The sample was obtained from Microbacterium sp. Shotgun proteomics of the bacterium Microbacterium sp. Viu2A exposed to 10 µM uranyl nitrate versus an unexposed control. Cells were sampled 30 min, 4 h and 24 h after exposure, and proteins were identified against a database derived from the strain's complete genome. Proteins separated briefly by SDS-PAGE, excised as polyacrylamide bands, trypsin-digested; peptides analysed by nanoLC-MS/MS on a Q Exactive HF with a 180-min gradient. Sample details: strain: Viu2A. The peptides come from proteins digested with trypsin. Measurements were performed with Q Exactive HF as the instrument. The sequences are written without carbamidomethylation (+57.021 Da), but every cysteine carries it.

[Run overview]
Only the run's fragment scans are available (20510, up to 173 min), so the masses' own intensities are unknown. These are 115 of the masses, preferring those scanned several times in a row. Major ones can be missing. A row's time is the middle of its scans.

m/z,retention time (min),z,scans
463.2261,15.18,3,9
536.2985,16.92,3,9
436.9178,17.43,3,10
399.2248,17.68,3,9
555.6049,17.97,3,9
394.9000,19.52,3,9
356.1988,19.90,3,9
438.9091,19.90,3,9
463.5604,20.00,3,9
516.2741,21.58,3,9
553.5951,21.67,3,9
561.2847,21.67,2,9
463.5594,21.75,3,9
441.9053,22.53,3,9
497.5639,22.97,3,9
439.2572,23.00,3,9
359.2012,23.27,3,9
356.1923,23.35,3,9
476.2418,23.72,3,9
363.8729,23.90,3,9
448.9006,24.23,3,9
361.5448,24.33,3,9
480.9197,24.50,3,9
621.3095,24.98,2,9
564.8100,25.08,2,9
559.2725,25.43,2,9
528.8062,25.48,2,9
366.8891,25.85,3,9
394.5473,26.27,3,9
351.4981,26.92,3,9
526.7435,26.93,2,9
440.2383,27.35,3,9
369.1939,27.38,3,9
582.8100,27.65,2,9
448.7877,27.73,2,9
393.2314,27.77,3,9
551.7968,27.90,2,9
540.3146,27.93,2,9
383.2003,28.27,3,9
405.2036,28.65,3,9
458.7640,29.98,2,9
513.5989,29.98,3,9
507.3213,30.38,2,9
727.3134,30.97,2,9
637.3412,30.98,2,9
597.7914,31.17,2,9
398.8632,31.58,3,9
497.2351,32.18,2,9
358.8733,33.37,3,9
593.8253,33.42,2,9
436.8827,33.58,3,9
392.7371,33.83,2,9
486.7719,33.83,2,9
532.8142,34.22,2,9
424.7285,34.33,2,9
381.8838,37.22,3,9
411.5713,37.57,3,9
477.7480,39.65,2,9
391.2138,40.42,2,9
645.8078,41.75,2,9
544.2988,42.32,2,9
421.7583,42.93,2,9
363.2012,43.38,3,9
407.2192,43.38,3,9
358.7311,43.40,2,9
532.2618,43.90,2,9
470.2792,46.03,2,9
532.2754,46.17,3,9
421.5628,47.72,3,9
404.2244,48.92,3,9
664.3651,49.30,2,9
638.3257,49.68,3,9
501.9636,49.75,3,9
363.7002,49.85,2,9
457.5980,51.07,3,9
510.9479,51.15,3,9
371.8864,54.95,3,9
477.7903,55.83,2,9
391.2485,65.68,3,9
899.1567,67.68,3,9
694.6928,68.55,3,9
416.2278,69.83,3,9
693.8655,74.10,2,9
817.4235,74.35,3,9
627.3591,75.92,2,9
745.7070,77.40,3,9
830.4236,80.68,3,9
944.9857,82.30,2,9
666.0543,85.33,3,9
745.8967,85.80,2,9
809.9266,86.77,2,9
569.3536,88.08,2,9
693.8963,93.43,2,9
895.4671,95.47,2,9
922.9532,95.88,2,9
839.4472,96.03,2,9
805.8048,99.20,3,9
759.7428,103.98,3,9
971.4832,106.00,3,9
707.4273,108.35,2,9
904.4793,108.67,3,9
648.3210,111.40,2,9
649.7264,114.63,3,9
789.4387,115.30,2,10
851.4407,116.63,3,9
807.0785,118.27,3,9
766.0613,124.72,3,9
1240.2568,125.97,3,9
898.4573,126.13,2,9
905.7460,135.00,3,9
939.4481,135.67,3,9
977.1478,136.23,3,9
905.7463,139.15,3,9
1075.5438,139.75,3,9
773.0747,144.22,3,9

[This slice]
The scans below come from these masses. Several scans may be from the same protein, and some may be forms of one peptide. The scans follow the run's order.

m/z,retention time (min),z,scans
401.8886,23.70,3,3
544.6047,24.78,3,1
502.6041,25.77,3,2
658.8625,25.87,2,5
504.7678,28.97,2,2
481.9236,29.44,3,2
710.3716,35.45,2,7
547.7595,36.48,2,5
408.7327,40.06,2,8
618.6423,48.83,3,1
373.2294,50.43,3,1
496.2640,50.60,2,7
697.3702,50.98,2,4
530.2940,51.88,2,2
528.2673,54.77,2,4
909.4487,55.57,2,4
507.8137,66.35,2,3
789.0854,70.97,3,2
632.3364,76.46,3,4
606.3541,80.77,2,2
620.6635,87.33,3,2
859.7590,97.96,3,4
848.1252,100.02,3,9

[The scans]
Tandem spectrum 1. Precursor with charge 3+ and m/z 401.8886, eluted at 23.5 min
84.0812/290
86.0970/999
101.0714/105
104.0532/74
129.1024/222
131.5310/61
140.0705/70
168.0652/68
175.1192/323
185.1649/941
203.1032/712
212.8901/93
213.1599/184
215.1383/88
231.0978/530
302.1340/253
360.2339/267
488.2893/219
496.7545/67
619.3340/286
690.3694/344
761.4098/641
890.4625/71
Ranking:
1. VLTEAAMQGKR - 0.99
Source protein: DNA-directed RNA polymerase subunit beta' (rpoC, A0A4Y4B5L0, Microbacterium maritypicum)
Marked peaks: imm. K-NH3 = 84.0812 | imm. L/I = 86.0970 | imm. Q = 101.0714 | imm. M = 104.0532 | y(1) = 175.1192 | a(2) = 185.1649 | TE-CO internal = 203.1032 | b(2) = 213.1599 | LT internal = 215.1383 | TE internal = 231.0978 | TEA internal = 302.1340 | y(3) = 360.2339 | y(4) = 488.2893 | y(5) = 619.3340 | y(6) = 690.3694 | y(7) = 761.4098 | y(8) = 890.4625

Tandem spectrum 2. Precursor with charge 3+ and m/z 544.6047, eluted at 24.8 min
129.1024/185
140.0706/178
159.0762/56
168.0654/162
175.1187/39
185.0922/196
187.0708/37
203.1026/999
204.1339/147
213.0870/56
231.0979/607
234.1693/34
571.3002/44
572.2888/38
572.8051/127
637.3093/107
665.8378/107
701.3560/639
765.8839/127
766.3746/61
Ranking:
1. TEAGEIREAAREDGK - 0.90
Source protein: F0F1 ATP synthase subunit B (NMQ05_10740, A0ACD4B1V9, Microbacterium maritypicum)
Marked peaks: y(1)-H2O = 129.1024 | GE-CO internal = 159.0762 | GE internal = 187.0708 | a(2) = 203.1026 | y(2) = 204.1339 | b(2)-H2O = 213.0870 | b(2) = 231.0979 | y(10)(2+) = 572.8051 | y(12)(2+) = 665.8378 | y(13)(2+) = 701.3560 | y(14)(2+) = 765.8839

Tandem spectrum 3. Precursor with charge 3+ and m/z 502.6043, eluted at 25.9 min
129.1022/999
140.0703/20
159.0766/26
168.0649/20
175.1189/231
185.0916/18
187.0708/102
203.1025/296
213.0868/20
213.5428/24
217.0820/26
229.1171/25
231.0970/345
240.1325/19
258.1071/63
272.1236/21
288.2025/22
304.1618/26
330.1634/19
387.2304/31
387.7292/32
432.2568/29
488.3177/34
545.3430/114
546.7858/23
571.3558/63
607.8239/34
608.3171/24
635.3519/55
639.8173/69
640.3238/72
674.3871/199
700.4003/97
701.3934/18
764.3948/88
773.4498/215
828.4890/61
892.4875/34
Ranking:
1. VKDAAEKEM[+15.9949]SLIR - 0.99
Source protein: DNA-directed RNA polymerase subunit beta' (rpoC, A0A4Y4B5L0, Microbacterium maritypicum)
Marked peaks: y(1) = 175.1189 | y(2) = 288.2025 | y(4) = 488.3177 | y(9)(2+) = 546.7858 | y(5)-CH4SO = 571.3558 | y(11)-CH4SO(2+) = 607.8239 | y(5) = 635.3519 | y(11)(2+) = 639.8173 | y(11)(2+) isotope = 640.3238 | y(6)-CH4SO = 700.4003 | y(6) = 764.3948 | y(7)-CH4SO = 828.4890 | y(7) = 892.4875

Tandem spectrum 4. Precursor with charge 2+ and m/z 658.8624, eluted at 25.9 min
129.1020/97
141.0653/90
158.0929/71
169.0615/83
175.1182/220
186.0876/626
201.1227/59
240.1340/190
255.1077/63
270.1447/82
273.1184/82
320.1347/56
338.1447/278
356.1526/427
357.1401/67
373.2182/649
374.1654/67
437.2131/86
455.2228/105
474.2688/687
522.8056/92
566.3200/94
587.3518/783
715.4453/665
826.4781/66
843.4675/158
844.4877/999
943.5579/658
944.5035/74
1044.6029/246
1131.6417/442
Ranking:
1. ANSTVEKLTPTR - 0.99
Source protein: Trigger factor (tig, A0AAD3X5Z6, Microbacterium maritypicum)
Marked peaks: a(2) = 158.0929 | b(2)-NH3 = 169.0615 | y(1) = 175.1182 | b(2) = 186.0876 | TV internal = 201.1227 | b(3)-H2O = 255.1077 | b(3) = 273.1184 | b(4)-H2O = 356.1526 | b(4)-NH3 = 357.1401 | y(3) = 373.2182 | b(4) = 374.1654 | b(5)-H2O = 455.2228 | y(4) = 474.2688 | y(9)(2+) = 522.8056 | y(10)(2+) = 566.3200 | y(5) = 587.3518 | y(6) = 715.4453 | y(7)-H2O = 826.4781 | b(8) = 843.4675 | y(7) = 844.4877 | y(8) = 943.5579 | b(9) = 944.5035 | y(9) = 1044.6029 | y(10) = 1131.6417

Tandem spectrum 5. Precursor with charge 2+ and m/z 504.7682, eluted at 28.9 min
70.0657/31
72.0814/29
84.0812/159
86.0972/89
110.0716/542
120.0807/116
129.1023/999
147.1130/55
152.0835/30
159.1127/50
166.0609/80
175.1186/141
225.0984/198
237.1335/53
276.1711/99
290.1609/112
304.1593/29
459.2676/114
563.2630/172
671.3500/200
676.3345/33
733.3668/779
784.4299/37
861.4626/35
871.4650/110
Ranking:
1. FKGIVCER - 0.99
Source protein: DNA-directed RNA polymerase subunit beta' (rpoC, A0A4Y4B5L0, Microbacterium maritypicum)
Marked peaks: imm. V = 72.0814 | imm. K-NH3 = 84.0812 | imm. L/I = 86.0972 | imm. F = 120.0807 | y(1) = 175.1186 | b(2) = 276.1711 | y(2) = 304.1593 | y(4) = 563.2630 | y(5) = 676.3345 | y(6) = 733.3668 | y(7) = 861.4626

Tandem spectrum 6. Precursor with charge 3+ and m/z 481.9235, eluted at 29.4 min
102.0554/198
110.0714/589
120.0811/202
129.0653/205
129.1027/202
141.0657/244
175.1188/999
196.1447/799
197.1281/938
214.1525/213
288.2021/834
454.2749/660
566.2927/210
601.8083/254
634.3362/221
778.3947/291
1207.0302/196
Ranking:
1. QLAEARTEAGEIR - 0.90
Source protein: F0F1 ATP synthase subunit B (NMQ05_10740, A0ACD4B1V9, Microbacterium maritypicum)
Marked peaks: imm. E = 102.0554 | y(1) = 175.1188 | a(2) = 214.1525 | y(2) = 288.2021 | y(10)(2+) = 566.2927 | y(11)(2+) = 601.8083

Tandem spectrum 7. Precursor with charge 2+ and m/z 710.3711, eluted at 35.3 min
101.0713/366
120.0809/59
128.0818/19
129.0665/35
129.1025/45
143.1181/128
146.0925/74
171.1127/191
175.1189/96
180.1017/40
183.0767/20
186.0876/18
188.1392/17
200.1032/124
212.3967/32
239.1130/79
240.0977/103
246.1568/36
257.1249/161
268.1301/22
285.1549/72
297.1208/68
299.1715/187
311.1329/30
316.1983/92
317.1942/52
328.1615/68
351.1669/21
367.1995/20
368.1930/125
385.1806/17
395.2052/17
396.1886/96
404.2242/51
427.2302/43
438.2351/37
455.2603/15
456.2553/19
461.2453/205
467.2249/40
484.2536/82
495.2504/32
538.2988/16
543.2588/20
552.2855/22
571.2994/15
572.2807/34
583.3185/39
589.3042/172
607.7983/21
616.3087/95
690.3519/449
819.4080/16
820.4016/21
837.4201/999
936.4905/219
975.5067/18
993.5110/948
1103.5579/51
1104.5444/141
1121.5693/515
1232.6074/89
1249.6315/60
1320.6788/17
Ranking:
1. VAQQGVFTQGSAAR - 0.99
Source protein: Trigger factor (tig, A0AAD3X5Z6, Microbacterium maritypicum)
Marked peaks: imm. Q = 101.0713 | imm. F = 120.0809 | a(2) = 143.1181 | b(2) = 171.1127 | y(1) = 175.1189 | QG internal = 186.0876 | AQ internal = 200.1032 | y(2) = 246.1568 | QQ internal = 257.1249 | QGV internal = 285.1549 | b(3) = 299.1715 | y(3) = 317.1942 | AQQ internal = 328.1615 | AQQG internal = 385.1806 | y(4) = 404.2242 | b(4) = 427.2302 | a(5) = 456.2553 | y(5) = 461.2453 | b(5)-NH3 = 467.2249 | b(5) = 484.2536 | y(11)-H2O(2+) = 552.2855 | y(6)-H2O = 571.2994 | y(6)-NH3 = 572.2807 | b(6) = 583.3185 | y(6) = 589.3042 | y(12)-H2O(2+) = 616.3087 | y(7) = 690.3519 | y(8)-H2O = 819.4080 | y(8)-NH3 = 820.4016 | y(8) = 837.4201 | y(9) = 936.4905 | y(10)-H2O = 975.5067 | y(10) = 993.5110 | b(11) = 1103.5579 | y(11)-NH3 = 1104.5444 | y(11) = 1121.5693 | y(12)-NH3 = 1232.6074 | y(12) = 1249.6315 | y(13) = 1320.6788

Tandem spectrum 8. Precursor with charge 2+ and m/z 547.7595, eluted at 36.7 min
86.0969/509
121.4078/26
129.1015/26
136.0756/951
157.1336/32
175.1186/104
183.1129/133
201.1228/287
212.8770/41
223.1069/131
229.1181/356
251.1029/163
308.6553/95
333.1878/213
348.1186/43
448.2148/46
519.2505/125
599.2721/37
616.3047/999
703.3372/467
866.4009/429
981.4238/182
Ranking:
1. LDYSPADASR - 0.99
Source protein: Probable cytosol aminopeptidase (pepA, A0AAJ5VE59, Microbacterium maritypicum)
Marked peaks: imm. L/I = 86.0969 | imm. Y = 136.0756 | y(1) = 175.1186 | a(2) = 201.1228 | YS-CO internal = 223.1069 | b(2) = 229.1181 | YS internal = 251.1029 | y(6)(2+) = 308.6553 | y(3) = 333.1878 | y(4) = 448.2148 | y(5) = 519.2505 | y(6)-NH3 = 599.2721 | y(6) = 616.3047 | y(7) = 703.3372 | y(8) = 866.4009 | y(9) = 981.4238

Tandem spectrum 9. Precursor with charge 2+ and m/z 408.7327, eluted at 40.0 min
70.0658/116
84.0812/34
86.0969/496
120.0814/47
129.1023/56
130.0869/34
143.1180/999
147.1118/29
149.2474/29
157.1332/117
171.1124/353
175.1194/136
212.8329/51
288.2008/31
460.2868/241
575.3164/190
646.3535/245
Ranking:
1. GLADTALR - 0.99
Source protein: DNA-directed RNA polymerase subunit beta' (rpoC, A0A4Y4B5L0, Microbacterium maritypicum)
Marked peaks: imm. L/I = 86.0969 | a(2) = 143.1180 | b(2) = 171.1124 | y(1) = 175.1194 | y(2) = 288.2008 | y(4) = 460.2868 | y(5) = 575.3164 | y(6) = 646.3535

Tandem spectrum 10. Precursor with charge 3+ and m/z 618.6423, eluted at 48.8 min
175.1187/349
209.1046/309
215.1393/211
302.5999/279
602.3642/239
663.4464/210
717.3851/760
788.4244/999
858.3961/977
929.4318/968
Ranking:
1. DAARSELDAHADALTAAR - 0.90
Source protein: DNA repair protein RecN (recN, A0AAJ6AQU4, Microbacterium maritypicum)
Marked peaks: y(1) = 175.1187 | AH internal = 209.1046 | LT internal = 215.1393 | y(6) = 602.3642 | y(7) = 717.3851 | y(8) = 788.4244 | b(8) = 858.3961 | b(9) = 929.4318

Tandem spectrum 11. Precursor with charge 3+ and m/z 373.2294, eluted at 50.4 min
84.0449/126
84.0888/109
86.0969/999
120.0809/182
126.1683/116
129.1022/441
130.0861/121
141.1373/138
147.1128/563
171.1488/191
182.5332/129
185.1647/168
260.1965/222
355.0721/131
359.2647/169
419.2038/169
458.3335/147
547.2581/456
Ranking:
1. FRDQIVVIK - 0.99
Source protein: Acetylglutamate kinase (argB, A0ACD4B9X3, Microbacterium maritypicum)
Marked peaks: imm. Q-NH3 = 84.0449 | imm. L/I = 86.0969 | imm. F = 120.0809 | y(1)-H2O = 129.1022 | y(1)-NH3 = 130.0861 | y(1) = 147.1128 | y(2) = 260.1965 | y(3) = 359.2647 | b(3) = 419.2038 | y(4) = 458.3335 | b(4) = 547.2581

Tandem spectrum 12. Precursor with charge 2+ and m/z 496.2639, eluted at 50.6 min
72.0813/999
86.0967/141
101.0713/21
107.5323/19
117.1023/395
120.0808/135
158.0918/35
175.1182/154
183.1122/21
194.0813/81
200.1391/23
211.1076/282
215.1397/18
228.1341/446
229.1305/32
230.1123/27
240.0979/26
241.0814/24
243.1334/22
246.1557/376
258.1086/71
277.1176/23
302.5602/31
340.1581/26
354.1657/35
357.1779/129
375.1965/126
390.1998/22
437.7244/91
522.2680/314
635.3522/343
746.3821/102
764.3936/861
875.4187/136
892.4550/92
Ranking:
1. VQELFEAR - 0.99
Source protein: DNA-directed RNA polymerase subunit beta' (rpoC, A0A4Y4B5L0, Microbacterium maritypicum)
Marked peaks: imm. V = 72.0813 | imm. L/I = 86.0967 | imm. Q = 101.0713 | imm. F = 120.0808 | y(1)-NH3 = 158.0918 | y(1) = 175.1182 | a(2) = 200.1391 | b(2)-NH3 = 211.1076 | EL-CO internal = 215.1397 | b(2) = 228.1341 | y(2)-NH3 = 229.1305 | QE-CO internal = 230.1123 | QE-H2O internal = 240.0979 | EL internal = 243.1334 | y(2) = 246.1557 | QE internal = 258.1086 | FE internal = 277.1176 | b(3) = 357.1779 | y(3) = 375.1965 | ELF internal = 390.1998 | y(7)-H2O(2+) = 437.7244 | y(4) = 522.2680 | y(5) = 635.3522 | b(6) = 746.3821 | y(6) = 764.3936 | y(7)-NH3 = 875.4187 | y(7) = 892.4550

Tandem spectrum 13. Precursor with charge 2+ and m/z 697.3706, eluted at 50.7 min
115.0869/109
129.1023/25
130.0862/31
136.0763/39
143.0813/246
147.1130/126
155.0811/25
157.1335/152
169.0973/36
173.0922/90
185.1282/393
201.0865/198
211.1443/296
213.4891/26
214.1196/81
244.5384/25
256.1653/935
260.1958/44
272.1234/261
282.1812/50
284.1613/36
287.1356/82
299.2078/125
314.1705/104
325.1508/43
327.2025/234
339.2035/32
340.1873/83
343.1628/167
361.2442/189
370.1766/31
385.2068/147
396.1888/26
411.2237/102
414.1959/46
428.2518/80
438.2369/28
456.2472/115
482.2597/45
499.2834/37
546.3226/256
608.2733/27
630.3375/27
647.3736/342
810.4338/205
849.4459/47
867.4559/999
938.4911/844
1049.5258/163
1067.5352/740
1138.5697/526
Ranking:
1. AALAEAGYTGQTLK - 0.99
Source protein: ABC transporter substrate-binding protein (PWF71_17355, A0AAJ5VB64, Microbacterium maritypicum)
Marked peaks: a(2) = 115.0869 | y(1)-H2O = 129.1023 | y(1)-NH3 = 130.0862 | imm. Y = 136.0763 | b(2) = 143.0813 | y(1) = 147.1130 | AL-CO internal = 157.1335 | AE-CO internal = 173.0922 | AL internal = 185.1282 | AE internal = 201.0865 | b(3) = 256.1653 | y(2) = 260.1958 | AEA internal = 272.1234 | TGQ internal = 287.1356 | a(4) = 299.2078 | LAE internal = 314.1705 | b(4) = 327.2025 | y(3) = 361.2442 | ALAE internal = 385.2068 | a(5) = 428.2518 | b(5)-H2O = 438.2369 | b(5) = 456.2472 | y(5) = 546.3226 | y(6) = 647.3736 | y(7) = 810.4338 | y(8)-H2O = 849.4459 | y(8) = 867.4559 | y(9) = 938.4911 | y(10)-H2O = 1049.5258 | y(10) = 1067.5352 | y(11) = 1138.5697

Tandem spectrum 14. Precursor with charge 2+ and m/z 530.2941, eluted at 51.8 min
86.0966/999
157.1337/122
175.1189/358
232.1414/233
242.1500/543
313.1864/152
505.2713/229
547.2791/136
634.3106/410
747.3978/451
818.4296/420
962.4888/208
Ranking:
1. GALALESVSGR - 0.99
Source protein: NRDE family protein (NMQ05_16665, A0ACD4B5Q3, Microbacterium maritypicum)
Marked peaks: imm. L/I = 86.0966 | y(1) = 175.1189 | y(2) = 232.1414 | b(3) = 242.1500 | b(4) = 313.1864 | y(5) = 505.2713 | y(6) = 634.3106 | y(7) = 747.3978 | y(8) = 818.4296

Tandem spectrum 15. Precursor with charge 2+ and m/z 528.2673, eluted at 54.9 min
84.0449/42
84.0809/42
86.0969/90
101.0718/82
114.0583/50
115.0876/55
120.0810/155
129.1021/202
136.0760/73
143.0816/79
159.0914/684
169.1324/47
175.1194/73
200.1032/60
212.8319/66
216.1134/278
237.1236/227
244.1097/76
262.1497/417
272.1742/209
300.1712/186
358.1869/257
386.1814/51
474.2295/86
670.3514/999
Ranking:
1. AAGWPVPDSR - 0.99
Source protein: UDP-N-acetylmuramyl-tripeptide synthetase (murE, A0AAD3ZZK8, Microbacterium maritypicum)
Marked peaks: a(2) = 115.0876 | b(2) = 143.0816 | imm. W = 159.0914 | y(1) = 175.1194 | b(3) = 200.1032 | GW-CO internal = 216.1134 | GW internal = 244.1097 | y(2) = 262.1497 | a(4) = 358.1869 | b(4) = 386.1814 | y(4) = 474.2295 | y(6) = 670.3514

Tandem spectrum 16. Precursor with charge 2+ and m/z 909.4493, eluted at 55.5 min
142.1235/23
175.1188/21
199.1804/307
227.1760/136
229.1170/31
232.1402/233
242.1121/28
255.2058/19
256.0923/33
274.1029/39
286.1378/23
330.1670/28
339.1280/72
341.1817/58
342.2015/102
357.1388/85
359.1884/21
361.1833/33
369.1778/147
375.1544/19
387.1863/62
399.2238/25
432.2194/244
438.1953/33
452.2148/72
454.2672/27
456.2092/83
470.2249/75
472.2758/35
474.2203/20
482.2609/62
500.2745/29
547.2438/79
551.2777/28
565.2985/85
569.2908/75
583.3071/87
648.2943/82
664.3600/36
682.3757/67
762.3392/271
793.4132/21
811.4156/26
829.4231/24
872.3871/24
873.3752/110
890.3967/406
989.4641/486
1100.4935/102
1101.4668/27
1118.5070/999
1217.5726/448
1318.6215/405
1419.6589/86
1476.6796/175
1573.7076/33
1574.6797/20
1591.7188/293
Ranking:
1. ILDGTTVEVQNTDAEGR - 0.99
Source protein: Probable cytosol aminopeptidase (pepA, A0AAJ5VE59, Microbacterium maritypicum)
Marked peaks: y(1) = 175.1188 | a(2) = 199.1804 | b(2) = 227.1760 | LD internal = 229.1170 | y(2) = 232.1402 | DGT-H2O internal = 256.0923 | DGT internal = 274.1029 | LDG internal = 286.1378 | TVE internal = 330.1670 | b(3) = 342.2015 | y(3) = 361.1833 | LDGT internal = 387.1863 | b(4) = 399.2238 | y(4) = 432.2194 | a(5) = 472.2758 | b(5)-H2O = 482.2609 | b(5) = 500.2745 | y(5) = 547.2438 | b(6)-H2O = 583.3071 | y(6) = 648.2943 | b(7)-H2O = 682.3757 | y(7) = 762.3392 | b(8)-H2O = 811.4156 | b(8) = 829.4231 | y(8)-H2O = 872.3871 | y(8)-NH3 = 873.3752 | y(8) = 890.3967 | y(9) = 989.4641 | y(10)-H2O = 1100.4935 | y(10) = 1118.5070 | y(11) = 1217.5726 | y(12) = 1318.6215 | y(13) = 1419.6589 | y(14) = 1476.6796 | y(15)-H2O = 1573.7076 | y(15)-NH3 = 1574.6797 | y(15) = 1591.7188

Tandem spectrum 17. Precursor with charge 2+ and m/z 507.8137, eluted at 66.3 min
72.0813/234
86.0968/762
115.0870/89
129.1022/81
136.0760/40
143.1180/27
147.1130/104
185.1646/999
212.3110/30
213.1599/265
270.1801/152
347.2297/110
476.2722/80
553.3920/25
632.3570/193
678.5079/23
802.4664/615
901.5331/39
Ranking:
1. LVGLGVESIK - 0.99
Source protein: DNA-directed RNA polymerase subunit beta' (rpoC, A0A4Y4B5L0, Microbacterium maritypicum)
Marked peaks: imm. V = 72.0813 | imm. L/I = 86.0968 | y(1)-H2O = 129.1022 | y(1) = 147.1130 | a(2) = 185.1646 | b(2) = 213.1599 | b(3) = 270.1801 | y(3) = 347.2297 | y(4) = 476.2722 | y(6) = 632.3570 | y(8) = 802.4664 | y(9) = 901.5331

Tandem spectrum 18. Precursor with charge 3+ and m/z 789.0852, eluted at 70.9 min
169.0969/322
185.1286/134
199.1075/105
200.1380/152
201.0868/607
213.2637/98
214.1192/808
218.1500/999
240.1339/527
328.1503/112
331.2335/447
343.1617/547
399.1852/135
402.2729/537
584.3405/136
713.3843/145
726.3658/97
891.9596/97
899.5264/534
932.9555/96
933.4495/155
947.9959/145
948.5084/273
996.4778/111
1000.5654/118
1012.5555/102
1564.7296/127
Ranking:
1. AAAEKIEADRFYTPTEAVALAK - 0.99
Source protein: 50S ribosomal protein L1 (rplA, A0ACD4B4H9, Microbacterium maritypicum)
Marked peaks: AL internal = 185.1286 | TP internal = 199.1075 | y(2)-H2O = 200.1380 | AE internal = 201.0868 | b(3) = 214.1192 | y(2) = 218.1500 | PTE internal = 328.1503 | y(3) = 331.2335 | b(4) = 343.1617 | PTEA internal = 399.1852 | y(4) = 402.2729 | b(6) = 584.3405 | b(7) = 713.3843 | y(9) = 899.5264 | b(17)(2+) = 932.9555 | b(17)(2+) isotope = 933.4495 | y(17)(2+) = 947.9959 | y(10) = 1000.5654

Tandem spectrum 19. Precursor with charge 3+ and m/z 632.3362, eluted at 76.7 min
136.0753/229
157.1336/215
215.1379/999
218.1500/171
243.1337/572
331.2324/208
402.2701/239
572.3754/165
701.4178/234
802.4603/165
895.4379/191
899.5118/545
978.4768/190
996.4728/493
Compared with scan 18, the neutral mass is about 470.25 Da lighter. Shared peaks include that scan's y(2), y(3), y(4) and y(9). Shifted by that mass: that scan's b(7) to 243.1337 (b(2) here).
Ranking:
1. IEADRFYTPTEAVALAK - 0.99
Source protein: 50S ribosomal protein L1 (rplA, A0ACD4B4H9, Microbacterium maritypicum)
Marked peaks: imm. Y = 136.0753 | a(2) = 215.1379 | y(2) = 218.1500 | b(2) = 243.1337 | y(3) = 331.2324 | y(4) = 402.2701 | y(6) = 572.3754 | y(7) = 701.4178 | y(8) = 802.4603 | b(7) = 895.4379 | y(9) = 899.5118 | b(8)-H2O = 978.4768 | b(8) = 996.4728

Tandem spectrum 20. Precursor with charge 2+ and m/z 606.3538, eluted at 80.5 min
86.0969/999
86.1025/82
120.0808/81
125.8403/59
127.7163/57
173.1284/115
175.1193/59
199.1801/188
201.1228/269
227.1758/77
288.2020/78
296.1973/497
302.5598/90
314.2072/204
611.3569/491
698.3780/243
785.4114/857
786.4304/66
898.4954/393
Ranking:
1. LSILSSPPELR - 0.99
Source protein: ATP-dependent Clp protease ATP-binding protein (F6W70_02015, A0A4Y4BBA9, Microbacterium maritypicum)
Marked peaks: imm. L/I = 86.0969 | a(2) = 173.1284 | y(1) = 175.1193 | IL-CO internal = 199.1801 | b(2) = 201.1228 | IL internal = 227.1758 | y(2) = 288.2020 | b(3)-H2O = 296.1973 | b(3) = 314.2072 | y(5) = 611.3569 | y(6) = 698.3780 | y(7) = 785.4114 | y(8) = 898.4954

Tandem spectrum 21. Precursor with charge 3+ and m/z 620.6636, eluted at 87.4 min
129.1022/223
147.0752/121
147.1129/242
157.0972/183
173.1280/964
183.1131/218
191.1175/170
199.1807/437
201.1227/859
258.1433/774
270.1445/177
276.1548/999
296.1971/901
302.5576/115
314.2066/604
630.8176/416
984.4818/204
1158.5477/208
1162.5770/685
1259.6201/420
Compared with scan 20, the neutral mass is about 648.28 Da heavier. Recurring here: that scan's b(2) and b(3). Shifted by that mass: that scan's y(5) to 1259.6201 (y(10) here).
Ranking:
1. LSILSSPPELREFDEK - 0.90
Source protein: ATP-dependent Clp protease ATP-binding protein (F6W70_02015, A0A4Y4BBA9, Microbacterium maritypicum)
Marked peaks: y(1)-H2O = 129.1022 | y(1) = 147.1129 | a(2) = 173.1280 | b(2)-H2O = 183.1131 | b(2) = 201.1227 | y(2)-H2O = 258.1433 | y(2) = 276.1548 | b(3)-H2O = 296.1971 | b(3) = 314.2066 | y(9) = 1162.5770 | y(10) = 1259.6201

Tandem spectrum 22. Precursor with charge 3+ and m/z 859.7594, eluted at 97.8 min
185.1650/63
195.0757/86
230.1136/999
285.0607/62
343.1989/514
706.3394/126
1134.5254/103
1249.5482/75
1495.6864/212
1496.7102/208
Ranking:
1. TQLVSGATGPAVFVDFGHSPDAFEK - 0.90
Source protein: UDP-N-acetylmuramyl-tripeptide synthetase (murE, A0AAD3ZZK8, Microbacterium maritypicum)
Marked peaks: b(2) = 230.1136 | b(3) = 343.1989 | y(6) = 706.3394 | y(10) = 1134.5254 | y(11) = 1249.5482 | y(13) = 1495.6864

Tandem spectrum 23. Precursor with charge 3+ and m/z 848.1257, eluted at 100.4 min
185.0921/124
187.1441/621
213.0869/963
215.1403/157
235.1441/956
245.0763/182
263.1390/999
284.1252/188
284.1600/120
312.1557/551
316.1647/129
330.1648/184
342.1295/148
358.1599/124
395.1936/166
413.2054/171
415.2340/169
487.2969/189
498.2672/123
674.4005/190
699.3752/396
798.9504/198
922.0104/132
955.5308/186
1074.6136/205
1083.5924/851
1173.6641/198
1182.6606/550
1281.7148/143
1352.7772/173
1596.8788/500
Ranking:
1. VYAPDVTSLPFAVVGAGAKPDAAAVR - 0.90
Source protein: Probable cytosol aminopeptidase (pepA, A0AAJ5VE59, Microbacterium maritypicum)
Marked peaks: PD-CO internal = 185.0921 | PD internal = 213.0869 | a(2) = 235.1441 | b(2) = 263.1390 | APD internal = 284.1252 | PDV internal = 312.1557 | b(3)-H2O = 316.1647 | PDVT internal = 413.2054 | PFAV internal = 415.2340 | y(5) = 487.2969 | y(7) = 699.3752 | y(17)(2+) = 798.9504 | y(10) = 955.5308 | y(12) = 1083.5924 | y(13) = 1182.6606 | y(14) = 1281.7148 | y(15) = 1352.7772 | y(17) = 1596.8788

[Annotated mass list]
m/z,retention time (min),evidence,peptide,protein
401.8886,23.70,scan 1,VLTEAAMQGKR,rpoC
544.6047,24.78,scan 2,TEAGEIREAAREDGK,F0F1 ATP synthase subunit B (A0ACD4B1V9)
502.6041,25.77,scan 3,VKDAAEKEM[+15.9949]SLIR,rpoC
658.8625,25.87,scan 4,ANSTVEKLTPTR,tig
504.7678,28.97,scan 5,FKGIVCER,rpoC
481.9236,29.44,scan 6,QLAEARTEAGEIR,F0F1 ATP synthase subunit B (A0ACD4B1V9)
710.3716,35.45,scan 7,VAQQGVFTQGSAAR,tig
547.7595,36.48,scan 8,LDYSPADASR,pepA
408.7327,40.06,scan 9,GLADTALR,rpoC
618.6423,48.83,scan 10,DAARSELDAHADALTAAR,recN
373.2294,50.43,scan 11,FRDQIVVIK,argB
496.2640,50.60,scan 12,VQELFEAR,rpoC
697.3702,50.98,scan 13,AALAEAGYTGQTLK,ABC transporter substrate-binding protein (A0AAJ5VB64)
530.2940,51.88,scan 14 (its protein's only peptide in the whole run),GALALESVSGR,NRDE family protein (A0ACD4B5Q3) (rests on one peptide)
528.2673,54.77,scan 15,AAGWPVPDSR,murE
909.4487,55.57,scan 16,ILDGTTVEVQNTDAEGR,pepA
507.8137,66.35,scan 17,LVGLGVESIK,rpoC
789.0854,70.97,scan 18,AAAEKIEADRFYTPTEAVALAK,rplA
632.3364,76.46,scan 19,IEADRFYTPTEAVALAK,rplA
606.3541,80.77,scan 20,LSILSSPPELR,ATP-dependent Clp protease ATP-binding protein (A0A4Y4BBA9)
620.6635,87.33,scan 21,LSILSSPPELREFDEK,ATP-dependent Clp protease ATP-binding protein (A0A4Y4BBA9)
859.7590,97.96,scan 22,TQLVSGATGPAVFVDFGHSPDAFEK,murE
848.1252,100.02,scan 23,VYAPDVTSLPFAVVGAGAKPDAAAVR,pepA

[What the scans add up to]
- Scans 1, 3, 5, 9, 12 and 17: 6 peptides of DNA-directed RNA polymerase subunit beta' (rpoC, A0A4Y4B5L0, Microbacterium maritypicum). These scans cover residues 70-77, 197-209, 842-849, 935-944, 1016-1023 and 1205-1215 of its 1291 residues.
- Scans 2 and 6: 2 peptides of F0F1 ATP synthase subunit B (NMQ05_10740, A0ACD4B1V9, Microbacterium maritypicum). These scans cover residues 83-103 of its 184 residues.
- Scans 4 and 7: 2 peptides of Trigger factor (tig, A0AAD3X5Z6, Microbacterium maritypicum). These scans cover residues 2-13 and 273-286 of its 489 residues.
- Scans 8, 16 and 23: 3 peptides of Probable cytosol aminopeptidase (pepA, A0AAJ5VE59, Microbacterium maritypicum). These scans cover residues 60-85, 229-238 and 315-331 of its 490 residues.
- Scans 15 and 22: 2 peptides of UDP-N-acetylmuramyl-tripeptide synthetase (murE, A0AAD3ZZK8, Microbacterium maritypicum). These scans cover residues 358-382 and 511-520 of its 529 residues.
- Scans 18 and 19: 2 peptides of 50S ribosomal protein L1 (rplA, A0ACD4B4H9, Microbacterium maritypicum). These scans cover residues 10-31 of its 229 residues.
- Scans 20 and 21: 2 peptides of ATP-dependent Clp protease ATP-binding protein (F6W70_02015, A0A4Y4BBA9, Microbacterium maritypicum). These scans cover residues 412-427 of its 844 residues.